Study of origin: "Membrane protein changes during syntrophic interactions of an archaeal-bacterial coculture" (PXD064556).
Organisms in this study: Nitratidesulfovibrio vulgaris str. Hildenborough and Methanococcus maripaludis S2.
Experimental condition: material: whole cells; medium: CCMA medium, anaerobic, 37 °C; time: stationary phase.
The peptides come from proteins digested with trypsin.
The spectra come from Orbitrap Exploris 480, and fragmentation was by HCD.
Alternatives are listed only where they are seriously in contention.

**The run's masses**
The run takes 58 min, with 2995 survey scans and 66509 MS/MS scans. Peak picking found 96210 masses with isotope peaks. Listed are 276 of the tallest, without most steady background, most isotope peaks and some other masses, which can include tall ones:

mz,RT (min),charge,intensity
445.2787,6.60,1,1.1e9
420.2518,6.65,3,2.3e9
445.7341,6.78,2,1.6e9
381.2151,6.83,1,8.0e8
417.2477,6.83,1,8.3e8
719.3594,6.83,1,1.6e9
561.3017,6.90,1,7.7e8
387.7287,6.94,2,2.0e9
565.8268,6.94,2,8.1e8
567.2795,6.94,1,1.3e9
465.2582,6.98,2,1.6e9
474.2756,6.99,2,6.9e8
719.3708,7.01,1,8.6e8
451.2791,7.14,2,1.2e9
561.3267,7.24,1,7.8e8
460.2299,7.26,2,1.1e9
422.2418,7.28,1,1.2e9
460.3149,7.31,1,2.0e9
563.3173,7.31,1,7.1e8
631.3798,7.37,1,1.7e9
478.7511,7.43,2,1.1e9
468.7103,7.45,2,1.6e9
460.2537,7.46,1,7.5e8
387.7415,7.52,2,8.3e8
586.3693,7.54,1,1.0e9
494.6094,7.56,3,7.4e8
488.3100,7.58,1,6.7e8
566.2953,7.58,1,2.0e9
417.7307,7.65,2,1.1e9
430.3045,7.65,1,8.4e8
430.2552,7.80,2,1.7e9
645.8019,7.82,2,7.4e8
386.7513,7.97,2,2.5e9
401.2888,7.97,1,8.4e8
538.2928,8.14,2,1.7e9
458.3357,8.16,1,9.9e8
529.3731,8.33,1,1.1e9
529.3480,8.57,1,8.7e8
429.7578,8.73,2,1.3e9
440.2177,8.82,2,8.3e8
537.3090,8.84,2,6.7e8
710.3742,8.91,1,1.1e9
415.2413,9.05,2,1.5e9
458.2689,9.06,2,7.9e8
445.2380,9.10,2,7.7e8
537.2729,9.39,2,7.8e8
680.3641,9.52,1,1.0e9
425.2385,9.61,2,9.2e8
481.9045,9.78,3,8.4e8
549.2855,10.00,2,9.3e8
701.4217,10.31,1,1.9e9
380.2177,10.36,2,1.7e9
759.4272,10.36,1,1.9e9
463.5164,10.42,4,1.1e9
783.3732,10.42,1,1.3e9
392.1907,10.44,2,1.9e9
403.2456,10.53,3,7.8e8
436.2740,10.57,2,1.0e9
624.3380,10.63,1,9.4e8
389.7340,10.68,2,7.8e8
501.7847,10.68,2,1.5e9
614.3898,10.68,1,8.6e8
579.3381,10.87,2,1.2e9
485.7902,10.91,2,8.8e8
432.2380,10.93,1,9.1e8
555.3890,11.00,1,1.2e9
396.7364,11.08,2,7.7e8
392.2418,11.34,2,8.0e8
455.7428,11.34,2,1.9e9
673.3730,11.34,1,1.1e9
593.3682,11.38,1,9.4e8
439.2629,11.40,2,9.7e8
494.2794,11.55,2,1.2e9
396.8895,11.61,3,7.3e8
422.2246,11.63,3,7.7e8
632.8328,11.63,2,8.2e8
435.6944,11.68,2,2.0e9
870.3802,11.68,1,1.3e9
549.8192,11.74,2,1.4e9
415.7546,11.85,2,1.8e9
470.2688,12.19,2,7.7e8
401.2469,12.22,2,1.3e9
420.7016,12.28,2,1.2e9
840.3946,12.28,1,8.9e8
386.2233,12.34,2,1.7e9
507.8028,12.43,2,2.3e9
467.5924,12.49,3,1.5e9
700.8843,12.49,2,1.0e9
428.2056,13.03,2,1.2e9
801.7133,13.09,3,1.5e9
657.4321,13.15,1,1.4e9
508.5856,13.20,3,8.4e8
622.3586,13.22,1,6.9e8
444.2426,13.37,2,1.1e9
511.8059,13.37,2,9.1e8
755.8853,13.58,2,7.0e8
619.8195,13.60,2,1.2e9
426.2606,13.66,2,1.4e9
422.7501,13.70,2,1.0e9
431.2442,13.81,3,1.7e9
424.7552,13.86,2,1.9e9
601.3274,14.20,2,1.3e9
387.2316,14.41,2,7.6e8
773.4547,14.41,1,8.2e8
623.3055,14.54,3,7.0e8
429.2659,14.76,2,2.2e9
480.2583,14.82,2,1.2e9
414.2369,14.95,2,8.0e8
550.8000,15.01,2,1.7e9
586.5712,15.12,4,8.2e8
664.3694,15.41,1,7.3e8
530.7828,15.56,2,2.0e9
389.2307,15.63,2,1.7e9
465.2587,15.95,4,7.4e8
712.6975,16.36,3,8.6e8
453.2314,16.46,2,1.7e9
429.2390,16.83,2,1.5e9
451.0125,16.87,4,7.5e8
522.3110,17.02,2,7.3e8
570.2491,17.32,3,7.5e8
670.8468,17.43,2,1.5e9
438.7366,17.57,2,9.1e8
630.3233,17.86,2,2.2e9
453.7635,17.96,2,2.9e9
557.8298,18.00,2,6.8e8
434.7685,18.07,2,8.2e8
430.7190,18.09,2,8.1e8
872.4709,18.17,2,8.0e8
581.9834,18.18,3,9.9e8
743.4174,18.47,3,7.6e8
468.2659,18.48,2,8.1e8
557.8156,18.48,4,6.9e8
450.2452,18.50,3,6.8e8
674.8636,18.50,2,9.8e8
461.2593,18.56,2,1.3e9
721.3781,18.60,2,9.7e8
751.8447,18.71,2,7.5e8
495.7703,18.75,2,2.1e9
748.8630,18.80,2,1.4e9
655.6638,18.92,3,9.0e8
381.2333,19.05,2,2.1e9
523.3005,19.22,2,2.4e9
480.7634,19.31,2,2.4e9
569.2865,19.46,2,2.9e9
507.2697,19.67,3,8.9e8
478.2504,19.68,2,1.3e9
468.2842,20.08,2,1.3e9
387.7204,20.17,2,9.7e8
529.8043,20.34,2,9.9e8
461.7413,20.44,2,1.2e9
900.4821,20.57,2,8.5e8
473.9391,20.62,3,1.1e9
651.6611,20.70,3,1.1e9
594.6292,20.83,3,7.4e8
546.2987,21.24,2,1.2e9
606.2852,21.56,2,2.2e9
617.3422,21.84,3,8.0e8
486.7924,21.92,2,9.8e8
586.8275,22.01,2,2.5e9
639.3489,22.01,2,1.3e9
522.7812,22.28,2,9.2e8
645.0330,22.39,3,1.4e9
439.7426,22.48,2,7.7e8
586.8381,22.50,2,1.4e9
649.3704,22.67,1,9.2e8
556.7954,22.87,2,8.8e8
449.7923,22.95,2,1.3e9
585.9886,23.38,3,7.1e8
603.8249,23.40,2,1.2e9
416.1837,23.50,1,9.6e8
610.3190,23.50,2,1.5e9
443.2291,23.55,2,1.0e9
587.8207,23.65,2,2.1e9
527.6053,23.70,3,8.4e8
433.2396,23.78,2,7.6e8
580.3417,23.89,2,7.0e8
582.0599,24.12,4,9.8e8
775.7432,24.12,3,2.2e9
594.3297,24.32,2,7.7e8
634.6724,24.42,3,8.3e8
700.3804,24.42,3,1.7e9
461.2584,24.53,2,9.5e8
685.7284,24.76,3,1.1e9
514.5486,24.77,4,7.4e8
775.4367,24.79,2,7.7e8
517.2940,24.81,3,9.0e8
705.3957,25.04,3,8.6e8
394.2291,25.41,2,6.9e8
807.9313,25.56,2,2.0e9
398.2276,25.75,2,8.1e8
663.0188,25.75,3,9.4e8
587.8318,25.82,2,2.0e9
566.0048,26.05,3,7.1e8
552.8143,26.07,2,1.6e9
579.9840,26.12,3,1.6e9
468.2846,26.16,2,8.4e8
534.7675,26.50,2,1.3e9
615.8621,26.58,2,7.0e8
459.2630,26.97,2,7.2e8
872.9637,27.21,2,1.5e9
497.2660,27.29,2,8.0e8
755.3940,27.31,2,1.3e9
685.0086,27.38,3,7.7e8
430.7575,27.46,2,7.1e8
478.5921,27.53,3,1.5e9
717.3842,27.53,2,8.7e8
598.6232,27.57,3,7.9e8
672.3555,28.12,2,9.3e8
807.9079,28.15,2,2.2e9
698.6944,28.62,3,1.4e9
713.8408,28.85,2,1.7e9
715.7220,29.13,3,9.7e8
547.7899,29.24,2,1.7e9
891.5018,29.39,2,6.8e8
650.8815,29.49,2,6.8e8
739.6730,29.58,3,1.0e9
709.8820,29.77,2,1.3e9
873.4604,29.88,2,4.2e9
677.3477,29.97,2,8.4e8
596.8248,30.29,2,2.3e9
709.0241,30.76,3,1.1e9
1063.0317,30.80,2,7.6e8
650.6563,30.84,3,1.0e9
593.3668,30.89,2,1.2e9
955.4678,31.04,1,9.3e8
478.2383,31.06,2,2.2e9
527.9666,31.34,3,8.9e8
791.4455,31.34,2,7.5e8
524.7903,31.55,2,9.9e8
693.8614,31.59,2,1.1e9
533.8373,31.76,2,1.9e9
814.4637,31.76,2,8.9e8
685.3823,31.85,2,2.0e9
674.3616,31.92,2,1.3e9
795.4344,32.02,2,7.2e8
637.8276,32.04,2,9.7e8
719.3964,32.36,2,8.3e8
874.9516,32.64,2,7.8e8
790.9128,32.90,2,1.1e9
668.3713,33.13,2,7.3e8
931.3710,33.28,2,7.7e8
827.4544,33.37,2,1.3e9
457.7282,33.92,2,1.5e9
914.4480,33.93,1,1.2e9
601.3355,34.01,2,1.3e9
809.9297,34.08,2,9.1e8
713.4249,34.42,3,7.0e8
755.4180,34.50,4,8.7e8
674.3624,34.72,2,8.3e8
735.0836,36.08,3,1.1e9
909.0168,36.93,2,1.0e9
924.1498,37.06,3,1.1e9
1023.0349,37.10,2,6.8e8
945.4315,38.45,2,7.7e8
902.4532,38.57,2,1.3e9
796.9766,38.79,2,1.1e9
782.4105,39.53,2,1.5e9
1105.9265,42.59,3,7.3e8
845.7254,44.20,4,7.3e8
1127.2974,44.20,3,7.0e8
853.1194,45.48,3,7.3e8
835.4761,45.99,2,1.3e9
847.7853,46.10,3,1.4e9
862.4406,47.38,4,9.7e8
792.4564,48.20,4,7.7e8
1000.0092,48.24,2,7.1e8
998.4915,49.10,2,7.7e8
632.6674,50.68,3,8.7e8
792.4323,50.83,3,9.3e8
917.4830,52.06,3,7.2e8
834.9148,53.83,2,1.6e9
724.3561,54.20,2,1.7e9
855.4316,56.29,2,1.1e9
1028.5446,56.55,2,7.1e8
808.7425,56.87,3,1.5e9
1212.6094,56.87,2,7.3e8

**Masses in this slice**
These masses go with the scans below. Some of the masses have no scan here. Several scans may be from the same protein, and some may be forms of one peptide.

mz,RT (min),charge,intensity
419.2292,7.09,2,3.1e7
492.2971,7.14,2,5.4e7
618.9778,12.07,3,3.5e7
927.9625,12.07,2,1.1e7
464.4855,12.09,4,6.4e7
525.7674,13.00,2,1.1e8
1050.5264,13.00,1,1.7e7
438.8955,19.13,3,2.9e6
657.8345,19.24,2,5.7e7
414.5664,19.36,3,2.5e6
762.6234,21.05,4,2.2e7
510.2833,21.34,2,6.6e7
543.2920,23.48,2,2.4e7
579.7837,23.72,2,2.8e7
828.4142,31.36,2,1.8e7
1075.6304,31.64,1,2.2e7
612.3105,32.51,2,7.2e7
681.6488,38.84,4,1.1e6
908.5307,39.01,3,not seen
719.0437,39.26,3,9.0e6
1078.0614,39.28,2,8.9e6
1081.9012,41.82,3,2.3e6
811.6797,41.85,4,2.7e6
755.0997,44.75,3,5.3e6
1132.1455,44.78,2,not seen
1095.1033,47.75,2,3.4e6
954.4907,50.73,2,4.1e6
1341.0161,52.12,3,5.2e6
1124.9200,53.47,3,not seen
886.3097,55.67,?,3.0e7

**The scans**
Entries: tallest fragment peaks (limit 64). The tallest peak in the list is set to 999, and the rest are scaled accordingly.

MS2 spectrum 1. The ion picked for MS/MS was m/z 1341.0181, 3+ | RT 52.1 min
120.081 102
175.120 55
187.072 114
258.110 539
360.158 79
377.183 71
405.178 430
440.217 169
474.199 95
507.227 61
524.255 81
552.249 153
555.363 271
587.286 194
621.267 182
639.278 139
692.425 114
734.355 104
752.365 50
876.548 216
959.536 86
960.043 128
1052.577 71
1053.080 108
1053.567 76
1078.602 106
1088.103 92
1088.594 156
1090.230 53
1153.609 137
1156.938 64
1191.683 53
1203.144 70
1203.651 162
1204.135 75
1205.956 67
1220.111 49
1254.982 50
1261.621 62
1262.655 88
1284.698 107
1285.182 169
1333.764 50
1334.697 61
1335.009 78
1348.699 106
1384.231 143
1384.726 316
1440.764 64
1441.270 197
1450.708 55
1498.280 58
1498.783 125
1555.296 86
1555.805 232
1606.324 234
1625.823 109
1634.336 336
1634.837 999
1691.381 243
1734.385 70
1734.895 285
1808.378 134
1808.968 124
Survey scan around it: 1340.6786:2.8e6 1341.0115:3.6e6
Fragment ions: 175.120: y1 +R, 555.363: y5, 692.425: y6 +H, 876.548: y8 +AL, 1078.602: y10 +SD, 1191.683: y11 +L, 1333.764: y13 +AA, 959.536: y19(2+), 1052.577: y21(2+) +AD, 1088.103: y22(2+) +A, 1153.609: y23(2+) +M, 1203.144: y24(2+) +V, 1348.699: y26(2+) +QY, 1384.231: y27(2+) +A, 1440.764: y28(2+) +L, 1498.280: y29(2+) +D, 1555.805: y30(2+) +N(deam), 1606.324: y31(2+) +T, 1634.837: y32(2+) +G, 1691.381: y33(2+) +I, 1734.895: y34(2+) +S, 1254.982: y36(3+) +FF, 187.072: b2 +DA, 258.110: b3 +A, 405.178: b4 +F, 552.249: b5 +F, 639.278: b6 +S, 752.365: b7 +I, 1625.823: y32-18(2+), 621.267: b6-18, 734.355: b7-18, 1808.378: b36-18(2+), 377.183: a4, 524.255: a5, 1335.009: p-17(3+), 120.081: Imm-F, 960.043: y19(2+)+i, 1053.080: y21(2+)+i, 1203.651: y24(2+)+i, 1384.726: y27(2+)+i, 1441.270: y28(2+)+i, 1498.783: y29(2+)+i
Candidate: DAAFFSIGTN(deam)DLAQYVMAADRGNASVAALSDALHPAVLR isolated at M+1 (likely, 75%); alternatively DAAFFSIGTNDLAQYVMAADRGNASVAALSDALHPAVLR isolated at M+2 (unlikely, 15%)
A deamidated peptide is hard to tell from a heavier isotope of the unmodified one.
Source protein: Multiphosphoryl transfer protein, putative (DVU_0981, Q72DE8, Nitratidesulfovibrio vulgaris)

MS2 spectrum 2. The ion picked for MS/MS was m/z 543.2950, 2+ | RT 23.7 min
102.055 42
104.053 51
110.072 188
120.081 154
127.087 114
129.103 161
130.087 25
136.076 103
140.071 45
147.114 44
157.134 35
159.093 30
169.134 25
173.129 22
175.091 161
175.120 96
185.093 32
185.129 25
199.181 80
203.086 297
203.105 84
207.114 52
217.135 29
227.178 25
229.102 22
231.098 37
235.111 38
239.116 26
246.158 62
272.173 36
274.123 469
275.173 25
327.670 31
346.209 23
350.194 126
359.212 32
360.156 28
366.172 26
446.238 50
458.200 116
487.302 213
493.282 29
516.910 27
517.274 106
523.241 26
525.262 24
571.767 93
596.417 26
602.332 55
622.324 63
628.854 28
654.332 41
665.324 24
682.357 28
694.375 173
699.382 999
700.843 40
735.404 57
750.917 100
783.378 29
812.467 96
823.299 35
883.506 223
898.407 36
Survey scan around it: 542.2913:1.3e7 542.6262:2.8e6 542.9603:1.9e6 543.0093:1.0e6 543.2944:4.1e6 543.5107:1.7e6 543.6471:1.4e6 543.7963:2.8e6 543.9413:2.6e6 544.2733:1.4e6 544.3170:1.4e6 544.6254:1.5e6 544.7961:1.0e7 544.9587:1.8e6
Fragment ions: 175.120: y1 +R, 487.302: y5, 602.332: y6 +D, 699.382: y7 +P, 350.194: y7(2+), 812.467: y8 +L, 883.506: y9 +A, 203.086: b2 +AM, 274.123: b3 +A, 682.357: y7-17, 175.091: a2, 157.134: int AL-28, 185.129: int AL, 104.053: Imm-M
Candidate: AMALPDAAAVR (confident, 99%)
Source protein: Multiphosphoryl transfer protein, putative (DVU_0981, Q72DE8, Nitratidesulfovibrio vulgaris)
Probably mixed in: TESWVHTSVPFDEHAAEAR (4+, m/z 543.01): 231.098: b2, 246.158: y2, 446.238: y4, 517.274: y5, 654.332: y6, 783.378: y7, 898.407: y8

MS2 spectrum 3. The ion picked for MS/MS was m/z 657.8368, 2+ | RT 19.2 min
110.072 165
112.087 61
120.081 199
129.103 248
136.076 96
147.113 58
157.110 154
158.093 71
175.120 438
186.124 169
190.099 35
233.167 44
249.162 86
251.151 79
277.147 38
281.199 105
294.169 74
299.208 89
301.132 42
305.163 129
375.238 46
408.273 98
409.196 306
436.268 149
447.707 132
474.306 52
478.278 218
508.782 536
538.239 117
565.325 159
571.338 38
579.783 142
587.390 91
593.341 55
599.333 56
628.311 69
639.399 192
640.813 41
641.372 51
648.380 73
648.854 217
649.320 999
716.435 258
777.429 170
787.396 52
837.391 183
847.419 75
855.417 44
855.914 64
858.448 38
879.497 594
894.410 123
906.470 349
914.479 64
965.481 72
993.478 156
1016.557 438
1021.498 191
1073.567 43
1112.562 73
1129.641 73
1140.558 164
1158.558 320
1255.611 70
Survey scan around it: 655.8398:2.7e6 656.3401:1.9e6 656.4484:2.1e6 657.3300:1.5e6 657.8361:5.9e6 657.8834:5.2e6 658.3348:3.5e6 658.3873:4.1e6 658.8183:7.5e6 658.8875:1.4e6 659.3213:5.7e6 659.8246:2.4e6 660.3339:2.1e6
Fragment ions: 175.120: y1 +R, 478.278: y4 +GVF, 777.429: y7 +GLE, 906.470: y8 +E, 1021.498: y9 +D, 1158.558: y10 +H, 579.783: y10(2+), 294.169: b2 +RH, 409.196: b3 +D, 538.239: b4 +E, 837.391: b7 +GLE, 894.410: b8 +G, 447.707: b8(2+), 993.478: b9 +V, 1140.558: b10 +F, 157.110: y1-18, 158.093: y1-17, 305.163: y2-17, 965.481: a9, 649.320: p-17(2+), 110.072: Imm-H, 112.087: Imm-R-17, 120.081: Imm-F
Candidate: RHDEGLEGVFR (confident, 99%)
Source protein: DNA-directed RNA polymerase subunit beta (rpoB, Q727C7, Nitratidesulfovibrio vulgaris)
Probably mixed in: GKIHYEIVSIR (2+, m/z 657.88): 186.124: b2, 299.208: b3, 375.238: y3, 436.268: b4, 474.306: y4, 587.390: y5, 599.333: b5, 716.435: y6, 879.497: y7, 1016.557: y8, 1129.641: y9

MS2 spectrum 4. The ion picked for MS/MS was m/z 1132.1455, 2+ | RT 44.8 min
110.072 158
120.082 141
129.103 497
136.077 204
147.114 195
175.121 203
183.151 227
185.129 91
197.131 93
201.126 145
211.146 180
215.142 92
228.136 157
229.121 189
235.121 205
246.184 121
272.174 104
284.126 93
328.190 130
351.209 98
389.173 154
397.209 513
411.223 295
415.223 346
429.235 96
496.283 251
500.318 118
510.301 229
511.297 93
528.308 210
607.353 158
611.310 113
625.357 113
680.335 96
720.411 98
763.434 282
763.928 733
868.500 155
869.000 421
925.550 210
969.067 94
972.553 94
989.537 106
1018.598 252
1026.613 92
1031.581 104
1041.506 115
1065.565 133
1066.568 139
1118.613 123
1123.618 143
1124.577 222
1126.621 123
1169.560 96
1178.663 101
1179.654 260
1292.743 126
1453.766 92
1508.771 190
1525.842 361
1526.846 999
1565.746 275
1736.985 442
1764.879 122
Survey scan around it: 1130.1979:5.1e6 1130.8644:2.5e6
Fragment ions: 147.114: y1 +K, 246.184: y2 +V, 496.283: y4 +SY, 611.310: y5 +D, 1065.565: y9, 1178.663: y10 +L, 1525.842: y13 +PHL, 763.434: y13(2+), 868.500: y15(2+) +PI, 229.121: b2 +ID, 328.190: b3 +V, 415.223: b4 +S, 528.308: b5 +L, 625.357: b6 +P, 972.553: b9 +IPH, 129.103: y1-18, 397.209: b4-18, 510.301: b5-18, 607.353: b6-18, 201.126: a2, 110.072: Imm-H, 136.077: Imm-Y, 1066.568: y9+i
Candidate: IDVSLPIPHLLNLQVDSYVK (confident, 99%)
Source protein: DNA-directed RNA polymerase subunit beta (rpoB, Q727C7, Nitratidesulfovibrio vulgaris)

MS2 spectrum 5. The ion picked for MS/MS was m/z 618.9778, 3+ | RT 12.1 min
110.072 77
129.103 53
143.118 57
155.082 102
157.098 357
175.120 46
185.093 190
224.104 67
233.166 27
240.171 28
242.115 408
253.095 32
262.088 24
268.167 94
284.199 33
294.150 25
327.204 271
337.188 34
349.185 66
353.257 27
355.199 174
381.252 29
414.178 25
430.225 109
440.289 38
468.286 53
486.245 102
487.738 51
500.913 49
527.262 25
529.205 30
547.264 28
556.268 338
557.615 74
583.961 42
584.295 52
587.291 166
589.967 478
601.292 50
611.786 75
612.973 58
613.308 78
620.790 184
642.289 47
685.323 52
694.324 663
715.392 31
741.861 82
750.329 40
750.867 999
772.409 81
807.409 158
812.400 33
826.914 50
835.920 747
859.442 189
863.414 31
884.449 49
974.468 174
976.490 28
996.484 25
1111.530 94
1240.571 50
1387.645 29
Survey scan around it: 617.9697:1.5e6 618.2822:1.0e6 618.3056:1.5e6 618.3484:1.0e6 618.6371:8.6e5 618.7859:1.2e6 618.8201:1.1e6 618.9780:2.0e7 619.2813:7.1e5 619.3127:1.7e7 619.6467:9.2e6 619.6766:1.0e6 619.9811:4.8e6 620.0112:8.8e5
Fragment ions: 175.120: y1 +R, 349.185: y3 +SS, 486.245: y4 +H, 587.291: y5 +T, 294.150: y5(2+), 715.392: y6 +K, 772.409: y7 +G, 859.442: y8 +S, 430.225: y8(2+), 974.468: y9 +D, 487.738: y9(2+), 1111.530: y10 +H, 556.268: y10(2+), 1240.571: y11 +E, 620.790: y11(2+), 1387.645: y12 +F, 694.324: y12(2+), 750.867: y13(2+) +I, 807.409: y14(2+) +I, 835.920: y15(2+) +G, 557.615: y15(3+), 884.449: y16(2+) +P, 589.967: y16(3+), 185.093: b2 +SP, 242.115: b3 +G, 355.199: b4 +I, 468.286: b5 +I, 996.484: b9, 547.264: y10-18(2+), 611.786: y11-18(2+), 685.323: y12-18(2+), 741.861: y13-18(2+), 826.914: y15-18(2+), 224.104: b3-18, 337.188: b4-18, 157.098: a2, 327.204: a4, 440.289: a5, 612.973: p-18(3+), 613.308: p-17(3+), 155.082: int PG, 253.095: int HD, 268.167: int PGI, 284.199: int GII, 381.252: int PGII, 414.178: int FEH, 527.262: int IFEH, 529.205: int FEHD, 110.072: Imm-H
Candidate: SPGIIFEHDSGKTHSSR (confident, 99%)
Source protein: DNA-directed RNA polymerase subunit beta (rpoB, Q727C7, Nitratidesulfovibrio vulgaris)

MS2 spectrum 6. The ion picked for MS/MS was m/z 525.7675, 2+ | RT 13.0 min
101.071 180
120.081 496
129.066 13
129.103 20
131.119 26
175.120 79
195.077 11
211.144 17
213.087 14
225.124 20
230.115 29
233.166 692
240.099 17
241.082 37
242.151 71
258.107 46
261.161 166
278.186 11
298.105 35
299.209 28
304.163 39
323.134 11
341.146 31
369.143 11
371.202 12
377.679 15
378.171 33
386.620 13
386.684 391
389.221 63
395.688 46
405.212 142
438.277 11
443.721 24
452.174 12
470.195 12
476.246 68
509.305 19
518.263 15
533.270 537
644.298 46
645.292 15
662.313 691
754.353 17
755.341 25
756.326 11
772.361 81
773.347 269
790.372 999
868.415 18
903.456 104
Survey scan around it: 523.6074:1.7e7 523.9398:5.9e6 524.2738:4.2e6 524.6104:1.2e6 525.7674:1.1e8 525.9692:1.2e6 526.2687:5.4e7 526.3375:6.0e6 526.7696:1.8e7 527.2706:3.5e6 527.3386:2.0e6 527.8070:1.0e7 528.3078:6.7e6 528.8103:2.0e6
Fragment ions: 175.120: y1 +R, 304.163: y2 +E, 405.212: y3 +T, 476.246: y4 +A, 533.270: y5 +G, 662.313: y6 +E, 790.372: y7 +Q, 395.688: y7(2+), 903.456: y8 +L, 261.161: b2 +FL, 389.221: b3 +Q, 518.263: b4 +E, 230.115: y4-17(2+), 644.298: y6-18, 645.292: y6-17, 772.361: y7-18, 773.347: y7-17, 386.684: y7-18(2+), 443.721: y8-17(2+), 233.166: a2, 129.066: int GA, 240.099: int QE-18, 242.151: int LQ, 258.107: int QE, 101.071: Imm-Q, 120.081: Imm-F
Candidate: FLQEGATER (confident, 99%)
Source protein: DNA-directed RNA polymerase subunit beta (rpoB, Q727C7, Nitratidesulfovibrio vulgaris)

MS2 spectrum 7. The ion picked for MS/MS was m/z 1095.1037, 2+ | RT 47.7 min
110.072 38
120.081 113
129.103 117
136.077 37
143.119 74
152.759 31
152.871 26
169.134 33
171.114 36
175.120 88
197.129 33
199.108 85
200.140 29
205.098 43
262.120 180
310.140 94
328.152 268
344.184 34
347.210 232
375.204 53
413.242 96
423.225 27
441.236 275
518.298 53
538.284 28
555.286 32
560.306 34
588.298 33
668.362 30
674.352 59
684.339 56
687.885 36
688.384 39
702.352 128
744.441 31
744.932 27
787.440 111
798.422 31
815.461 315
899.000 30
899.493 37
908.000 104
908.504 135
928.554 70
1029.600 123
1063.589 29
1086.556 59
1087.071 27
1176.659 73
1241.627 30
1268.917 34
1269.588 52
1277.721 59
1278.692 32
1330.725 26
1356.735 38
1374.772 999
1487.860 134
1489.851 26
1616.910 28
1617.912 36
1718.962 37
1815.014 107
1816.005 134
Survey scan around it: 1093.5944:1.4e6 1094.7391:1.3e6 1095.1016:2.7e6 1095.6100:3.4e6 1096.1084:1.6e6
Fragment ions: 175.120: y1 +R, 518.298: y4 +TLE, 815.461: y7 +PTV, 928.554: y8 +L, 1029.600: y9 +T, 1176.659: y10 +F, 1277.721: y11 +T, 1374.772: y12 +P, 687.885: y12(2+), 1487.860: y13 +L, 744.441: y13(2+), 1616.910: y14 +E, 1815.014: y16 +PT, 908.000: y16(2+), 205.098: b2 +FG, 262.120: b3 +G, 375.204: b4 +I, 702.352: b7 +PTE, 899.000: y16-18(2+), 899.493: y16-17(2+), 684.339: b7-18, 1356.735: b13-18, 347.210: a4, 674.352: a7, 143.119: int GI-28, 171.114: int GI, 199.108: int PT, 310.140: int PTE-18, 328.152: int PTE, 344.184: int TEL, 413.242: int TLPT, 441.236: int IPTE, 120.081: Imm-F, 688.384: y12(2+)+i, 908.504: y16(2+)+i, 1617.912: y14+i, 1816.005: y16+i
Candidate: FGGIPTELPTFTLPTVTLER (confident, 99%)
Source protein: Sulfate permease family protein (DVU_0279, Q72FD5, Nitratidesulfovibrio vulgaris)

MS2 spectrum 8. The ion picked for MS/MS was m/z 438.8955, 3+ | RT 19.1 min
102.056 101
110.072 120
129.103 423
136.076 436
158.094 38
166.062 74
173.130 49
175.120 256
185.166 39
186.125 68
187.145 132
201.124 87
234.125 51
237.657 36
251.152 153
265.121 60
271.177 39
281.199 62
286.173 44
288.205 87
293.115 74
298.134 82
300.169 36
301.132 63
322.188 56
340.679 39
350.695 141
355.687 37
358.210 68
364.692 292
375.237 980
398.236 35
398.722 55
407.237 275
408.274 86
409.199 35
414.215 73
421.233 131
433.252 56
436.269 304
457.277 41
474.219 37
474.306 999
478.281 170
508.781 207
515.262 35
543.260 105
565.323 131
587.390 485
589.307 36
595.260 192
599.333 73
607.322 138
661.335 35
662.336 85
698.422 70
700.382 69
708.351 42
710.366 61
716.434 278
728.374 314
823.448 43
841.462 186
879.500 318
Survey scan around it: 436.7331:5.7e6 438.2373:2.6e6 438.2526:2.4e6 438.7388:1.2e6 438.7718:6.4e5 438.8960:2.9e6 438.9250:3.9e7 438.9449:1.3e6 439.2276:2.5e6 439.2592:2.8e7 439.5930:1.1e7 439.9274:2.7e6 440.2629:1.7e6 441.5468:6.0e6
The same neutral mass as scan 3, at another charge and at about the same time. Shared peaks include that scan's b3, y1 and y4.
Fragment ions: 175.120: y1 +R, 322.188: y2 +F, 478.281: y4 +GV, 607.322: y5 +E, 409.199: b3 +RHD, 595.260: b5 +EG, 298.134: b5(2+), 708.351: b6 +L, 158.094: y1-17, 589.307: y5-18, 102.056: Imm-E, 110.072: Imm-H
Candidate: RHDEGLEGVFR (probable, 90%)
Source protein: DNA-directed RNA polymerase subunit beta (rpoB, Q727C7, Nitratidesulfovibrio vulgaris)
Probably mixed in: GKIHYEIVSIR (3+, m/z 438.93): 186.125: b2, 288.205: y2, 375.237: y3, 436.269: b4, 474.306: y4, 587.390: y5, 599.333: b5, 716.434: y6, 728.374: b6, 841.462: b7, 879.500: y7

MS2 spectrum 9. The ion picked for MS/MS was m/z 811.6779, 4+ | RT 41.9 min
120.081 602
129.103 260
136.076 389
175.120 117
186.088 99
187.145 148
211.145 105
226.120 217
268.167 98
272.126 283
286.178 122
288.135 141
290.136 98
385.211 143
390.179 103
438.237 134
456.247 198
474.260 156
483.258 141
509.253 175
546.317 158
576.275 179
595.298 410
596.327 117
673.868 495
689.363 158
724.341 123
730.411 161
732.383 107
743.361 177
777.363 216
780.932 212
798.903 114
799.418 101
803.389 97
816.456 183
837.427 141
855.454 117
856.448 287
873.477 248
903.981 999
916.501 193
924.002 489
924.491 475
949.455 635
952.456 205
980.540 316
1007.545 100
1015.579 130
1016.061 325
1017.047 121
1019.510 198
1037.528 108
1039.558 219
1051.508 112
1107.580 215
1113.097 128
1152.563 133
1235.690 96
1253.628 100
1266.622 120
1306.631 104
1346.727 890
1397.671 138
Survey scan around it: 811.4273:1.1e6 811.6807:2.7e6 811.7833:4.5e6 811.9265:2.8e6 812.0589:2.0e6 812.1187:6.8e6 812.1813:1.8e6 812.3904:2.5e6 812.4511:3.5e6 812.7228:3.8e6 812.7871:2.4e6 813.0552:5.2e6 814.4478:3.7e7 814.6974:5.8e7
Fragment ions: 175.120: y1 +R, 576.275: y5, 689.363: y6 +I, 1107.580: y10, 1235.690: y11 +K, 798.903: y14(2+) +MTE, 855.454: y15(2+) +L, 903.981: y16(2+) +P, 1039.558: y19(2+) +GTL, 1113.097: y20(2+) +F, 743.361: b6, 856.448: b7 +I, 1019.510: b8 +Y, 1346.727: y12-18, 673.868: y12-18(2+), 1306.631: b11-18, 120.081: Imm-F, 136.076: Imm-Y
Candidate: DIKEQEIYFGTLPLMTEKGTFIINGTER (probable, 90%)
Source protein: DNA-directed RNA polymerase subunit beta (rpoB, Q727C7, Nitratidesulfovibrio vulgaris)

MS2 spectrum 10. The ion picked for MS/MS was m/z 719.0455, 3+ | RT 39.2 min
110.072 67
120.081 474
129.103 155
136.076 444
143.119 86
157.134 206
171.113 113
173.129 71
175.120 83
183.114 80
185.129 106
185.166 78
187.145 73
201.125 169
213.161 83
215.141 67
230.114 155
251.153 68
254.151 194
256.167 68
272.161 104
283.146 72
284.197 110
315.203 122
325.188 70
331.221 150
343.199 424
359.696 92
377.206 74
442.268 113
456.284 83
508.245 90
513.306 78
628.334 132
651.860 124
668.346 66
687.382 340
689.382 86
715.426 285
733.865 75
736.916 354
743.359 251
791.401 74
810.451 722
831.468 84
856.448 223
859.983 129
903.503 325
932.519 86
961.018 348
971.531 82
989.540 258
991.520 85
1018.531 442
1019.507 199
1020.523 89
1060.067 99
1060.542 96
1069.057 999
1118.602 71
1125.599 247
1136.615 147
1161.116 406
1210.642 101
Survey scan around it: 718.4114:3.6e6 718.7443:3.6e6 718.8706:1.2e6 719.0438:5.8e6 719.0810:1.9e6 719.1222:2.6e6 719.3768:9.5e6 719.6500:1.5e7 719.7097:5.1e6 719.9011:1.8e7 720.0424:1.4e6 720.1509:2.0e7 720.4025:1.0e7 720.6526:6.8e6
Against scan 9, this peptide measures about 1088.57 Da lighter. The peaks in common include scan 9's b6, b7 and b8. Moved by the same mass, divided by the ion's charge: that scan's y16(2+) to 359.696 (y6(2+) here).
Fragment ions: 377.206: y3 +TEK, 508.245: y4 +M, 359.696: y6(2+) +PL, 831.468: y7 +L, 932.519: y8 +T, 989.540: y9 +G, 1136.615: y10 +F, 743.359: b6, 856.448: b7 +I, 1019.507: b8 +Y, 129.103: y1-18, 971.531: y9-18, 1118.602: y10-18, 201.125: a2, 991.520: a8, 254.151: int GTL-18, 272.161: int GTL, 120.081: Imm-F, 136.076: Imm-Y
Candidate: DIKEQEIYFGTLPLMTEK (confident, 99%)
Source protein: DNA-directed RNA polymerase subunit beta (rpoB, Q727C7, Nitratidesulfovibrio vulgaris)

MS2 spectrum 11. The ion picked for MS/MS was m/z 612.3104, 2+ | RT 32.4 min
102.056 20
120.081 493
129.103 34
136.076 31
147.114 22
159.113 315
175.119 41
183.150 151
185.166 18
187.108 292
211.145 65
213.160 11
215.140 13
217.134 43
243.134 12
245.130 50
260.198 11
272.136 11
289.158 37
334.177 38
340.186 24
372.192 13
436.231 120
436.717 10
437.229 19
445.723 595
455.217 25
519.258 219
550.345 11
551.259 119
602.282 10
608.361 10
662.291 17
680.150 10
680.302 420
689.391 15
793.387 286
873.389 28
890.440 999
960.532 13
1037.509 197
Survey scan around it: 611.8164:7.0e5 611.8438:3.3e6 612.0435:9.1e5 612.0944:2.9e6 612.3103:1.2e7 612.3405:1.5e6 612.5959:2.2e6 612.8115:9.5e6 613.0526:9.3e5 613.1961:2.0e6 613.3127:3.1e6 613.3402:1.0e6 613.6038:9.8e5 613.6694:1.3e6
Fragment ions: 175.119: y1 +R, 436.231: y3 +FN, 551.259: y4 +D, 680.302: y5 +E, 793.387: y6 +I, 890.440: y7 +P, 445.723: y7(2+), 1037.509: y8 +F, 519.258: y8(2+), 187.108: b2 +SV, 334.177: b3 +F, 272.136: y2-17, 662.291: y5-18, 436.717: y7-18(2+), 159.113: a2, 183.150: int PI-28, 211.145: int PI, 215.140: int IE-28, 217.134: int FP-28, 243.134: int IE, 245.130: int FP, 340.186: int PIE, 455.217: int PIED, 602.282: int PIEDF, 102.056: Imm-E, 120.081: Imm-F
Candidate: SVFPIEDFNR (confident, 99%)
Source protein: DNA-directed RNA polymerase subunit beta (rpoB, Q727C7, Nitratidesulfovibrio vulgaris)

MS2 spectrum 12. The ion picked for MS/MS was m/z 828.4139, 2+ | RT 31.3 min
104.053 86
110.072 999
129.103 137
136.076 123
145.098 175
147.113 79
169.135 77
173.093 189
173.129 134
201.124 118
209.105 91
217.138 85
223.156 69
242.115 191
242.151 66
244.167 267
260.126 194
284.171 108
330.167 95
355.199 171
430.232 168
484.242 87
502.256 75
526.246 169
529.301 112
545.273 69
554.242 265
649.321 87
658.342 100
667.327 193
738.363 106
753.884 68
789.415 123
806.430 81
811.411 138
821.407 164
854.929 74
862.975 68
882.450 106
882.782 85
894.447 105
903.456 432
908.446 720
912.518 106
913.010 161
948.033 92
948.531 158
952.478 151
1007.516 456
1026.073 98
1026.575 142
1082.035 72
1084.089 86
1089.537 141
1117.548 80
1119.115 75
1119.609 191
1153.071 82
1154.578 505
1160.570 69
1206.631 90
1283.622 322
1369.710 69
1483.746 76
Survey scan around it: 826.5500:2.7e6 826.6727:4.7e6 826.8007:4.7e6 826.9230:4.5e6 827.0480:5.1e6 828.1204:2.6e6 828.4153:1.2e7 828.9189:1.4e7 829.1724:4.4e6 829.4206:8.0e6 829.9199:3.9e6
Fragment ions: 147.113: y1 +K, 244.167: y2 +P, 430.232: y4 +GE, 529.301: y5 +V, 658.342: y6 +E, 821.407: y7 +Y, 908.446: y8 +S, 1007.516: y9 +V, 1154.578: y10 +F, 1483.746: y13 +SLE, 173.093: b2 +TA, 260.126: b3 +S, 502.256: b5 +LE, 649.321: b6 +F, 1283.622: b12, 129.103: y1-18, 242.115: b3-18, 355.199: b4-18, 484.242: b5-18, 145.098: a2, 173.129: int SL-28, 201.124: int SL, 330.167: int SLE, 136.076: Imm-Y
Candidate: TASLEFVSYEVGEPK (confident, 99%)
Source protein: DNA-directed RNA polymerase subunit beta (rpoB, Q727C7, Nitratidesulfovibrio vulgaris)

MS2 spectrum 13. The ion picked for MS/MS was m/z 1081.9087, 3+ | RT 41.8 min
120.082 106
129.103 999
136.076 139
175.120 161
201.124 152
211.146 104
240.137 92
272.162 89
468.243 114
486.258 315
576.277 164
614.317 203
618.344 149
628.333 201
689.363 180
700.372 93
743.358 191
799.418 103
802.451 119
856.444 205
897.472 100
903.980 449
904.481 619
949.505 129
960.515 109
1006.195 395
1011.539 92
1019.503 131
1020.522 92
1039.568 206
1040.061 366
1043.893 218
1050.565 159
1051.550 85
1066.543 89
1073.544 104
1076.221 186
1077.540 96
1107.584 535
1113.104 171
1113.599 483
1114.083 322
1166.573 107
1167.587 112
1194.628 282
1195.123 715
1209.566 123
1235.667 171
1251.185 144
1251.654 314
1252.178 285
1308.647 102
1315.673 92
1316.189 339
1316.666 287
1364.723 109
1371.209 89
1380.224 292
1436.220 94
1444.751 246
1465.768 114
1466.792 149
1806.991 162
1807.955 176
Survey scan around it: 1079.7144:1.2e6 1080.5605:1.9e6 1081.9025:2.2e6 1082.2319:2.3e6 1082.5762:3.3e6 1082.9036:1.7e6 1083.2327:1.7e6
Same neutral mass as scan 9, at another charge and at about the same time. Shared peaks include scan 9's y1, y5, y6, y10, y11, y16(2+), y19(2+) and y20(2+).
Fragment ions: 175.120: y1 +R, 576.277: y5, 689.363: y6 +I, 802.451: y7 +I, 949.505: y8 +F, 1050.565: y9 +T, 1107.584: y10 +G, 1235.667: y11 +K, 618.344: y11(2+), 1364.723: y12 +E, 1465.768: y13 +T, 903.980: y16(2+) +PLM, 960.515: y17(2+) +L, 1039.568: y19(2+) +GT, 1113.104: y20(2+) +F, 1194.628: y21(2+) +Y, 1315.673: y23(2+) +EI, 486.258: b4, 614.317: b5 +Q, 743.358: b6 +E, 856.444: b7 +I, 1019.503: b8 +Y, 1166.573: b9 +F, 1371.209: y24-17(2+), 468.243: b4-18, 201.124: a2, 1076.221: p-17(3+), 272.162: int GTL, 700.372: int PLMTEK, 120.082: Imm-F, 136.076: Imm-Y, 904.481: y16(2+)+i, 1040.061: y19(2+)+i, 1195.123: y21(2+)+i
Candidate: DIKEQEIYFGTLPLMTEKGTFIINGTER (probable, 90%)
Source protein: DNA-directed RNA polymerase subunit beta (rpoB, Q727C7, Nitratidesulfovibrio vulgaris)

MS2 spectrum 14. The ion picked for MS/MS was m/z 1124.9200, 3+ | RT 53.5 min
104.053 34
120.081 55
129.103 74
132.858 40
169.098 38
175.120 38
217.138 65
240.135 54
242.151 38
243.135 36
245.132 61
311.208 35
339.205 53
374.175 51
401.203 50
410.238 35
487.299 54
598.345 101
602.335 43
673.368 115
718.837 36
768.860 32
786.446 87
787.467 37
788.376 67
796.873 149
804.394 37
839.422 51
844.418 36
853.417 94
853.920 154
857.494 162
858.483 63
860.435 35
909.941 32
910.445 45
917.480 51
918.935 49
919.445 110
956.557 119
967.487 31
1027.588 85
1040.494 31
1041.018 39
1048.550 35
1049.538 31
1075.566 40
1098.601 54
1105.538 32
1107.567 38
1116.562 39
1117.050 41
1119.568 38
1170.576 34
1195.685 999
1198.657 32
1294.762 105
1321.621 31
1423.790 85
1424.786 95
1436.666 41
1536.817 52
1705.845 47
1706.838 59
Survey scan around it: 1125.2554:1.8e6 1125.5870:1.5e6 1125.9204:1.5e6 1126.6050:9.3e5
Fragment ions: 175.120: y1 +R, 487.299: y4 +QLA, 602.335: y5 +D, 673.368: y6 +A, 786.446: y7 +L, 857.494: y8 +A, 956.557: y9 +V, 1027.588: y10 +A, 1195.685: y12 +PA, 598.345: y12(2+), 1294.762: y13 +V, 1423.790: y14 +E, 401.203: b4, 1321.621: b13, 1436.666: b14 +D, 718.837: b14(2+), 796.873: b16(2+) +VG, 1705.845: b17 +I, 853.417: b17(2+), 918.935: b18(2+) +M, 844.418: b17-18(2+), 909.941: b18-18(2+), 169.098: int PA, 217.138: int IM-28, 240.135: int PAA, 242.151: int QL, 243.135: int IE, 245.132: int IM, 339.205: int VPAA, 374.175: int MIE, 104.053: Imm-M, 853.920: b17(2+)+i, 910.445: b18-18(2+)+i, 1424.786: y14+i, 1706.838: b17+i
Candidate: ATLDAEGMPHGQLDVGIMIEVPAAVALADQLAR (confident, 99%)
Source protein: Multiphosphoryl transfer protein, putative (DVU_0981, Q72DE8, Nitratidesulfovibrio vulgaris)

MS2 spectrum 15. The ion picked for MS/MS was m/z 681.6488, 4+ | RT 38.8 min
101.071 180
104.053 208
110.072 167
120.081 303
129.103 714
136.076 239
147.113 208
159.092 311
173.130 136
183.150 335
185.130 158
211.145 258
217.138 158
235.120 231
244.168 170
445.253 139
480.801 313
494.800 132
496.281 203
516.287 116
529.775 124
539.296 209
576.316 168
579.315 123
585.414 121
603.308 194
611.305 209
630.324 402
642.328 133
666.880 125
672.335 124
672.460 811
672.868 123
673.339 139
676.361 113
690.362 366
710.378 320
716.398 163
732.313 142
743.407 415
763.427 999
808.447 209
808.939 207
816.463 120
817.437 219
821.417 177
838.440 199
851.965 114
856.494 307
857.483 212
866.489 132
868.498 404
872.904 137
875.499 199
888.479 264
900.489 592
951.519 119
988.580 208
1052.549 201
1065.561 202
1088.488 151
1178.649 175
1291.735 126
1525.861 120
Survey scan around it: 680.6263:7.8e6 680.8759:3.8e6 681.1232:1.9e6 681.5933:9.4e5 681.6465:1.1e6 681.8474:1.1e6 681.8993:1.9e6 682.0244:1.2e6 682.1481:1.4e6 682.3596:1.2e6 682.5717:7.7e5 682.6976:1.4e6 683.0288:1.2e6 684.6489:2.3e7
Relative to scan 4, this peptide measures about 460.29 Da heavier. Recurring here: that scan's y1, y4, y5, y9, y10, y13, y13(2+) and y15(2+). Shifted by that mass: scan 4's b4 to 875.499 (b8 here), b5 to 988.580 (b9 here).
Fragment ions: 147.113: y1 +K, 496.281: y4 +SYV, 611.305: y5 +D, 710.378: y6 +V, 838.440: y7 +Q, 951.519: y8 +L, 1065.561: y9 +N, 1178.649: y10 +L, 1291.735: y11 +L, 1525.861: y13 +PH, 763.427: y13(2+), 868.498: y15(2+) +PI, 875.499: b8, 988.580: b9 +L, 494.800: b9(2+), 129.103: y1-18, 821.417: y7-17, 857.483: b8-18, 101.071: Imm-Q, 110.072: Imm-H, 120.081: Imm-F, 136.076: Imm-Y
Candidate: KFGKIDVSLPIPHLLNLQVDSYVK (confident, 99%)
Source protein: DNA-directed RNA polymerase subunit beta (rpoB, Q727C7, Nitratidesulfovibrio vulgaris)

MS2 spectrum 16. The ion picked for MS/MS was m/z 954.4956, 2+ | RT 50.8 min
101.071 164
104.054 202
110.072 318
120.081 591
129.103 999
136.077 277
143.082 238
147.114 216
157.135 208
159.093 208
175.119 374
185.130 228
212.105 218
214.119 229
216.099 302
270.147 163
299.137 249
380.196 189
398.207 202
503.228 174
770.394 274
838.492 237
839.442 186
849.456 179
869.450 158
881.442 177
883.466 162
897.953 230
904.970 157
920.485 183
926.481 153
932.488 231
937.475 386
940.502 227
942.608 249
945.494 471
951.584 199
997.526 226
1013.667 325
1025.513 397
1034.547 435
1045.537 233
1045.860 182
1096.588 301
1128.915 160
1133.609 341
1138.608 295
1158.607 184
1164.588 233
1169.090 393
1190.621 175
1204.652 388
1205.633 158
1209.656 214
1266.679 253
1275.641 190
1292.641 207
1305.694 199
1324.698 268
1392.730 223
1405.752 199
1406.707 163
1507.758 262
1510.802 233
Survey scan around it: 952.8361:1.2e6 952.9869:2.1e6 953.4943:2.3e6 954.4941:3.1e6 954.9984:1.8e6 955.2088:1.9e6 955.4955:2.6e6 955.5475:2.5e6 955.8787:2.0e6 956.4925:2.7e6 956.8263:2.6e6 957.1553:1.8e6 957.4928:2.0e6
Fragment ions: 175.119: y1 +R, 849.456: y6, 920.485: y7 +A, 1034.547: y8 +N, 1133.609: y9 +V, 1204.652: y10 +A, 1305.694: y11 +T, 1392.730: y12 +S, 1507.758: y13 +D, 904.970: y16(2+) +STL, 270.147: b3-18, 945.494: p-18(2+), 120.081: Imm-F, 159.093: Imm-W
Candidate: VSTLDSTAVNALEVFWR (probable, 90%)
Source protein: Sulfate permease family protein (DVU_0279, Q72FD5, Nitratidesulfovibrio vulgaris)

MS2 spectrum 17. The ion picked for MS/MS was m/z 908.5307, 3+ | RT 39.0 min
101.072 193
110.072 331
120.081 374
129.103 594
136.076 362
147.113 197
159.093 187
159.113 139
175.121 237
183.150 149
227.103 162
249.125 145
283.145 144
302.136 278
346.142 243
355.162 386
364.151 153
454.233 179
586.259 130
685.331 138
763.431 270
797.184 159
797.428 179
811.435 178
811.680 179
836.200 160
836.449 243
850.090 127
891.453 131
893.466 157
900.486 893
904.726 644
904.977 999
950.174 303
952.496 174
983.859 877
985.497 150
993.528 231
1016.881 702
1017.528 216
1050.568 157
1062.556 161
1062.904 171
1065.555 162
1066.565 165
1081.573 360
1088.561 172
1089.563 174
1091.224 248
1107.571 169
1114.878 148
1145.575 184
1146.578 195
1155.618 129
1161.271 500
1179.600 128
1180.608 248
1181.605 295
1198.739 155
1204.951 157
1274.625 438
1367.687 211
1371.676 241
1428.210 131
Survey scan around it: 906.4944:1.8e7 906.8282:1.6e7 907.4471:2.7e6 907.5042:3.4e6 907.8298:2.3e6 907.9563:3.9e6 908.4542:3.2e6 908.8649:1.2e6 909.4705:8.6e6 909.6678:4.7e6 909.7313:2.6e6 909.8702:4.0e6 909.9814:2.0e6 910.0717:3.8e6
Same neutral mass as scan 15, in a different charge state and at about the same time. The peaks in common include that scan's y1, y9 and y13(2+).
Fragment ions: 147.113: y1 +K, 1065.555: y9, 763.431: y13(2+), 1198.739: b11, 129.103: y1-18, 811.435: y14-17(2+), 101.072: Imm-Q, 110.072: Imm-H, 120.081: Imm-F, 136.076: Imm-Y, 1066.565: y9+i
Candidate: KFGKIDVSLPIPHLLNLQVDSYVK (possible, 60%)
Source protein: DNA-directed RNA polymerase subunit beta (rpoB, Q727C7, Nitratidesulfovibrio vulgaris), if the peptide is right

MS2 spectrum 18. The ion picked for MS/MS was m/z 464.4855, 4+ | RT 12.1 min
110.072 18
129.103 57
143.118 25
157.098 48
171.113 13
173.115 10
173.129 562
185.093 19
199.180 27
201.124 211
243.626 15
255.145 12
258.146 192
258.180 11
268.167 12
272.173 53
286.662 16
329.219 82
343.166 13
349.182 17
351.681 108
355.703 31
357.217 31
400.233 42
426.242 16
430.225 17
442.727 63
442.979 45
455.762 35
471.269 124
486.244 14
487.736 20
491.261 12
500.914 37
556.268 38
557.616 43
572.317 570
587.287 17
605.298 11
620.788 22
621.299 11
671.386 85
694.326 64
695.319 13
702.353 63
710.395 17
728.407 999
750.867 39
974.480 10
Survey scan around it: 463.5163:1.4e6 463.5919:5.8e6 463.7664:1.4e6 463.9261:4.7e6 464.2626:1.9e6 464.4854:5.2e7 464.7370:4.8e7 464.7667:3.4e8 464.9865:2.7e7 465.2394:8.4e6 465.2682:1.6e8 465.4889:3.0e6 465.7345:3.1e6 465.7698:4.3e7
The same neutral mass as scan 5, in a different charge state and at about the same time. Recurring here: scan 5's y8(2+), y9, y9(2+), y10(2+), y11(2+), y12(2+), y13(2+) and y15(3+).
Fragment ions: 349.182: y3 +SSR, 486.244: y4 +H, 243.626: y4(2+), 587.287: y5 +T, 430.225: y8(2+) +SGK, 974.480: y9 +D, 487.736: y9(2+), 556.268: y10(2+) +H, 620.788: y11(2+) +E, 694.326: y12(2+) +F, 750.867: y13(2+) +I, 500.914: y13(3+), 557.616: y15(3+) +GI, 442.727: y16(4+) +P, 185.093: b2 +SP, 157.098: a2, 110.072: Imm-H, 442.979: y16(4+)+i
Candidate: SPGIIFEHDSGKTHSSR (probable, 90%)
Source protein: DNA-directed RNA polymerase subunit beta (rpoB, Q727C7, Nitratidesulfovibrio vulgaris)

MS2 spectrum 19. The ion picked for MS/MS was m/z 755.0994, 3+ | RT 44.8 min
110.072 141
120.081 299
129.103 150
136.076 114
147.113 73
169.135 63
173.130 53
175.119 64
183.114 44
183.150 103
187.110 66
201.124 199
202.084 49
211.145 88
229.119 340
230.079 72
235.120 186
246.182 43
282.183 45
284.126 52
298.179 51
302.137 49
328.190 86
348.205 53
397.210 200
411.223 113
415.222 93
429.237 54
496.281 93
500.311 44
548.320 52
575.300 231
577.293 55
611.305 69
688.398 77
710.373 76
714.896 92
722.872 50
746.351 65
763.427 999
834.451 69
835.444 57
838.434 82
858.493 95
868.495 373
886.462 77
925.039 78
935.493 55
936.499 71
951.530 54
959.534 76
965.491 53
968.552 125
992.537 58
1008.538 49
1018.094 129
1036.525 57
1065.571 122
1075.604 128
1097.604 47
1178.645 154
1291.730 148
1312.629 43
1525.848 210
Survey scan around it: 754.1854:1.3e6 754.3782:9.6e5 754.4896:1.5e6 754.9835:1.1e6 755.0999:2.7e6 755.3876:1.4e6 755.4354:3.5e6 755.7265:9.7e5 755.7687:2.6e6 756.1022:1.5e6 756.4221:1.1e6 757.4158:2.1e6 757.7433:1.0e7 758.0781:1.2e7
The same neutral mass as scan 4, at another charge and at about the same time. Recurring here: that scan's y2, y4, y5, y9, y10, y13, y13(2+) and y15(2+).
Fragment ions: 147.113: y1 +K, 246.182: y2 +V, 496.281: y4 +SY, 611.305: y5 +D, 710.373: y6 +V, 838.434: y7 +Q, 951.530: y8 +L, 1065.571: y9 +N, 1178.645: y10 +L, 1291.730: y11 +L, 714.896: y12(2+) +H, 1525.848: y13 +P, 763.427: y13(2+), 868.495: y15(2+) +PI, 925.039: y16(2+) +L, 968.552: y17(2+) +S, 1018.094: y18(2+) +V, 1075.604: y19(2+) +D, 229.119: b2 +ID, 328.190: b3 +V, 415.222: b4 +S, 129.103: y1-18, 397.210: b4-18, 201.124: a2, 183.150: int LP-28, 187.110: int VS, 211.145: int LP, 235.120: int PH, 284.126: int DVS-18, 298.179: int SLP, 302.137: int DVS, 348.205: int IPH, 110.072: Imm-H, 136.076: Imm-Y
Candidate: IDVSLPIPHLLNLQVDSYVK (confident, 99%)
Source protein: DNA-directed RNA polymerase subunit beta (rpoB, Q727C7, Nitratidesulfovibrio vulgaris)

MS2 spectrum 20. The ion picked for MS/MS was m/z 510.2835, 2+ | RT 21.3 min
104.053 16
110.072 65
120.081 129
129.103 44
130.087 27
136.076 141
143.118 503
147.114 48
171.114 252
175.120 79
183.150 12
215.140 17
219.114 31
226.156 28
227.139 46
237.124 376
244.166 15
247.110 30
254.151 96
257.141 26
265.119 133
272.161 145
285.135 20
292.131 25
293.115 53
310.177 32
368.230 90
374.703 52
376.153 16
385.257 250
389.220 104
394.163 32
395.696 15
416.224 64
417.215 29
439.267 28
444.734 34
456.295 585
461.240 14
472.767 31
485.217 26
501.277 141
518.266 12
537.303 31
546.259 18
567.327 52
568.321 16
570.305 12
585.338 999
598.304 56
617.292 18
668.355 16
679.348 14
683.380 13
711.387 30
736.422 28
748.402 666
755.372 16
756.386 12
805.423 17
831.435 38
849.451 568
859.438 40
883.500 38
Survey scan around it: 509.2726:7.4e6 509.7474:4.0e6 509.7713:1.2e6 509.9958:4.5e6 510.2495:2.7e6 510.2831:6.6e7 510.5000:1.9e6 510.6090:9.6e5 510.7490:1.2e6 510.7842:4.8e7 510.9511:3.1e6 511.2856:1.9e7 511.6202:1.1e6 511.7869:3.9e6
Fragment ions: 175.120: y1 +R, 385.257: y3 +PI, 456.295: y4 +A, 585.338: y5 +E, 748.402: y6 +Y, 374.703: y6(2+), 849.451: y7 +T, 171.114: b2 +GL, 272.161: b3 +T, 368.230: y3-17, 439.267: y4-17, 567.327: y5-18, 831.435: y7-18, 416.224: y7-18(2+), 472.767: y8-18(2+), 254.151: b3-18, 417.215: b4-18, 546.259: b5-18, 617.292: b6-18, 143.118: a2, 244.166: a3, 501.277: p-18(2+), 215.140: int LT, 237.124: int TY-28, 247.110: int TY-18, 265.119: int TY, 293.115: int YE, 376.153: int TYE-18, 394.163: int TYE, 136.076: Imm-Y
Candidate: GLTYEAPIR (confident, 99%)
Source protein: DNA-directed RNA polymerase subunit beta (rpoB, Q727C7, Nitratidesulfovibrio vulgaris)
Probably mixed in: HFAELIYK (2+, m/z 510.78): 147.114: y1, 285.135: b2, 310.177: y2, 485.217: b4, 598.304: b5, 711.387: b6, 736.422: y6, 883.500: y7

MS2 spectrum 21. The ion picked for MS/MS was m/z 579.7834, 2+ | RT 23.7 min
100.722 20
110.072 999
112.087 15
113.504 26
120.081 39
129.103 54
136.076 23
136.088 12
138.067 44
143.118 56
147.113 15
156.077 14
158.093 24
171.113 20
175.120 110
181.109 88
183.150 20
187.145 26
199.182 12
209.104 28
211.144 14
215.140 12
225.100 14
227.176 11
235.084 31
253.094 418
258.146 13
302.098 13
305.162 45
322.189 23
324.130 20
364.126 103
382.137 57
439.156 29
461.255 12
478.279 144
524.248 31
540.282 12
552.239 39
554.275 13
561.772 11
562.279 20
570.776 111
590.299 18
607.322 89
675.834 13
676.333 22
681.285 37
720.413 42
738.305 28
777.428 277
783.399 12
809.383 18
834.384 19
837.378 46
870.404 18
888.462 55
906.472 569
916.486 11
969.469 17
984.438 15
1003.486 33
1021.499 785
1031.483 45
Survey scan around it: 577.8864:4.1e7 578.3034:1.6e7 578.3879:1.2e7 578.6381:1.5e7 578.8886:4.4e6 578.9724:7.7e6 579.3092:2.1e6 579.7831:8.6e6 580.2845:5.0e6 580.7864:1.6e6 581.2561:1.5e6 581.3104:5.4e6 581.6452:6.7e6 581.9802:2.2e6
Relative to scan 3, the neutral mass is about 156.11 Da lighter. Shared peaks include scan 3's y1, y4, y7, y8 and y9. Shifted by that mass: that scan's b3 to 253.094 (b2 here), b4 to 382.137 (b3 here), b7 to 681.285 (b6 here), b8 to 738.305 (b7 here), b9 to 837.378 (b8 here).
Fragment ions: 175.120: y1 +R, 322.189: y2 +F, 478.279: y4 +GV, 607.322: y5 +E, 720.413: y6 +L, 777.428: y7 +G, 906.472: y8 +E, 1021.499: y9 +D, 253.094: b2 +HD, 382.137: b3 +E, 439.156: b4 +G, 552.239: b5 +L, 681.285: b6 +E, 738.305: b7 +G, 837.378: b8 +V, 984.438: b9 +F, 158.093: y1-17, 305.162: y2-17, 461.255: y4-17, 590.299: y5-17, 888.462: y8-18, 1003.486: y9-18, 235.084: b2-18, 364.126: b3-18, 225.100: a2, 524.248: a5, 809.383: a8, 570.776: p-18(2+), 143.118: int GL-28, 171.113: int GL, 302.098: int DEG, 110.072: Imm-H, 112.087: Imm-R-17, 120.081: Imm-F
Candidate: HDEGLEGVFR (confident, 99%)
Source protein: DNA-directed RNA polymerase subunit beta (rpoB, Q727C7, Nitratidesulfovibrio vulgaris)

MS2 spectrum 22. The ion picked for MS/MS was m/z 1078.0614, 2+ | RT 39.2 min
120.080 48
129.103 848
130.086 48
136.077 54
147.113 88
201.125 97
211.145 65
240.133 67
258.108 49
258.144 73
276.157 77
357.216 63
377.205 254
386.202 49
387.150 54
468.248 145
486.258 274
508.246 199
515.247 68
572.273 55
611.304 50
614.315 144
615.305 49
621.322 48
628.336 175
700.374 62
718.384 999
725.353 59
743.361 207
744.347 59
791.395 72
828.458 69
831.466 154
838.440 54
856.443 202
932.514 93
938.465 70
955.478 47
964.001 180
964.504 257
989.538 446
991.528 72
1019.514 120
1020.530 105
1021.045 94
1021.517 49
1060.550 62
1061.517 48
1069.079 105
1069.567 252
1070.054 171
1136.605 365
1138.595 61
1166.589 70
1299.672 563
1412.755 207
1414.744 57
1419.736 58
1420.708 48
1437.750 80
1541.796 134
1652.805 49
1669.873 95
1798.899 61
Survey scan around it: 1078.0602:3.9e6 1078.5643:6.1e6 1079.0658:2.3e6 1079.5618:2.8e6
The same neutral mass as scan 10, at another charge and at about the same time. The peaks in common include that scan's b7, b8, y3, y4, y7, y8, y9 and y10.
Fragment ions: 147.113: y1 +K, 276.157: y2 +E, 377.205: y3 +T, 508.246: y4 +M, 621.322: y5 +L, 718.384: y6 +P, 831.466: y7 +L, 932.514: y8 +T, 989.538: y9 +G, 1136.605: y10 +F, 1299.672: y11 +Y, 1412.755: y12 +I, 1541.796: y13 +E, 1669.873: y14 +Q, 1798.899: y15 +E, 964.001: y16(2+) +K, 357.216: b3 +DIK, 486.258: b4 +E, 614.315: b5 +Q, 743.361: b6 +E, 856.443: b7 +I, 1019.514: b8 +Y, 1166.589: b9 +F, 1437.750: b12 +GTL, 129.103: y1-18, 130.086: y1-17, 258.144: y2-18, 700.374: y6-18, 955.478: y16-17(2+), 468.248: b4-18, 725.353: b6-18, 838.440: b7-18, 1419.736: b12-18, 1420.708: b12-17, 201.125: a2, 211.145: int LP, 258.108: int EQ, 387.150: int EQE, 515.247: int KEQE, 120.080: Imm-F, 136.077: Imm-Y, 964.504: y16(2+)+i
Candidate: DIKEQEIYFGTLPLMTEK (confident, 99%)
Source protein: DNA-directed RNA polymerase subunit beta (rpoB, Q727C7, Nitratidesulfovibrio vulgaris)

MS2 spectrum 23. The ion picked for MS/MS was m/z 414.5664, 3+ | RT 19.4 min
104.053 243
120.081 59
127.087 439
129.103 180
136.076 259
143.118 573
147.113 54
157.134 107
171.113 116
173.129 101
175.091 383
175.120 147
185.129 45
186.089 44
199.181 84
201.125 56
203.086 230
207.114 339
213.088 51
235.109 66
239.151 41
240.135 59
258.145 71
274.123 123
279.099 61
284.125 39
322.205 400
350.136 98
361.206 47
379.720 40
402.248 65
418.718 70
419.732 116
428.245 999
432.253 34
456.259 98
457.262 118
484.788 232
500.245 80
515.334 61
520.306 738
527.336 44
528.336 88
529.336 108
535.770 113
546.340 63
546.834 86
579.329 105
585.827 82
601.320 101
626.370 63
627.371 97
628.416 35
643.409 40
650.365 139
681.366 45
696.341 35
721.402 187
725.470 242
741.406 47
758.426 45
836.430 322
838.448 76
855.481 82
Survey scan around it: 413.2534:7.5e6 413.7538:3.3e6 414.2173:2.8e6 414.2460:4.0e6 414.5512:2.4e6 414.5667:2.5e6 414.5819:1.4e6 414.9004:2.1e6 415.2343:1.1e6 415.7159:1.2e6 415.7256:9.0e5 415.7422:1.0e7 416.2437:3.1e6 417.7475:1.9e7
Compared with scan 2, the neutral mass is about 156.10 Da heavier. The peaks in common include scan 2's b2, b3 and y1. Shifted by that mass, divided by the ion's charge: scan 2's y5 to 643.409 (y6 here), y6 to 758.426 (y7 here), y7 to 855.481 (y8 here), y7(2+) to 428.245 (y8(2+) here).
Fragment ions: 175.120: y1 +R, 643.409: y6, 322.205: y6(2+), 758.426: y7 +D, 379.720: y7(2+), 855.481: y8 +P, 428.245: y8(2+), 484.788: y9(2+) +L, 520.306: y10(2+) +A, 585.827: y11(2+) +M, 203.086: b2 +AM, 274.123: b3 +A, 626.370: y6-17, 741.406: y7-17, 419.732: y8-17(2+), 175.091: a2, 143.118: int AV-28, 157.134: int AL-28, 171.113: int AV, 185.129: int AL, 213.088: int PD, 284.125: int PDA, 104.053: Imm-M
Candidate: AMALPDAAAVRR (confident, 99%)
Source protein: Multiphosphoryl transfer protein, putative (DVU_0981, Q72DE8, Nitratidesulfovibrio vulgaris)

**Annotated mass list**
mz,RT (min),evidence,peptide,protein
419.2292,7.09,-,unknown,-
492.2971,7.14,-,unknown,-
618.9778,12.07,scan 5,SPGIIFEHDSGKTHSSR,rpoB
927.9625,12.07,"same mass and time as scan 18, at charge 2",SPGIIFEHDSGKTHSSR,rpoB
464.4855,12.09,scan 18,SPGIIFEHDSGKTHSSR,rpoB
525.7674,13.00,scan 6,FLQEGATER,rpoB
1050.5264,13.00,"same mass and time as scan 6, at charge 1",FLQEGATER,rpoB
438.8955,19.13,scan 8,RHDEGLEGVFR,rpoB
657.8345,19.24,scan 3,RHDEGLEGVFR,rpoB
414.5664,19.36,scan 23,AMALPDAAAVRR,"Multiphosphoryl transfer protein, putative (Q72DE8)"
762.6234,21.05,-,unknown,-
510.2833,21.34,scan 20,GLTYEAPIR,rpoB
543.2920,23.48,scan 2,AMALPDAAAVR,"Multiphosphoryl transfer protein, putative (Q72DE8)"
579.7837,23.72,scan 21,HDEGLEGVFR,rpoB
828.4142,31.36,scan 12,TASLEFVSYEVGEPK,rpoB
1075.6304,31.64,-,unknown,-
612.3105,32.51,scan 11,SVFPIEDFNR,rpoB
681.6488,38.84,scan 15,KFGKIDVSLPIPHLLNLQVDSYVK,rpoB
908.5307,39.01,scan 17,KFGKIDVSLPIPHLLNLQVDSYVK (uncertain),"rpoB, if the peptide is right"
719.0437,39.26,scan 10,DIKEQEIYFGTLPLMTEK,rpoB
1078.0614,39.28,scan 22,DIKEQEIYFGTLPLMTEK,rpoB
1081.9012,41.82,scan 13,DIKEQEIYFGTLPLMTEKGTFIINGTER,rpoB
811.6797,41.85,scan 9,DIKEQEIYFGTLPLMTEKGTFIINGTER,rpoB
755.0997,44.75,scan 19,IDVSLPIPHLLNLQVDSYVK,rpoB
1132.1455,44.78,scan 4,IDVSLPIPHLLNLQVDSYVK,rpoB
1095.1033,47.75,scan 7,FGGIPTELPTFTLPTVTLER,Sulfate permease family protein (Q72FD5)
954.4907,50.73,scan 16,VSTLDSTAVNALEVFWR,Sulfate permease family protein (Q72FD5)
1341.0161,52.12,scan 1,DAAFFSIGTN(deam)DLAQYVMAADRGNASVAALSDALHPAVLR isolated at M+1 (uncertain),"Multiphosphoryl transfer protein, putative (Q72DE8)"
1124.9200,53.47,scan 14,ATLDAEGMPHGQLDVGIMIEVPAAVALADQLAR,"Multiphosphoryl transfer protein, putative (Q72DE8)"
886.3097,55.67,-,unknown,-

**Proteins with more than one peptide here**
- Scans 1, 2, 14 and 23: 4 peptides of Multiphosphoryl transfer protein, putative (DVU_0981, Q72DE8, Nitratidesulfovibrio vulgaris). These scans cover residues 697-768 and 837-848 of its 854 residues.
- Scans 3, 4, 5, 6, 8, 9, 10, 11, 12, 13, 15, 18, 19, 20, 21 and 22: 11 peptides of DNA-directed RNA polymerase subunit beta (rpoB, Q727C7, Nitratidesulfovibrio vulgaris). These scans cover residues 7-75, 85-93, 114-141 and 150-166 of its 1372 residues. Scan 17 may belong here too.
- Scans 7 and 16: 2 peptides of Sulfate permease family protein (DVU_0279, Q72FD5, Nitratidesulfovibrio vulgaris). These scans cover residues 235-254 and 490-506 of its 568 residues.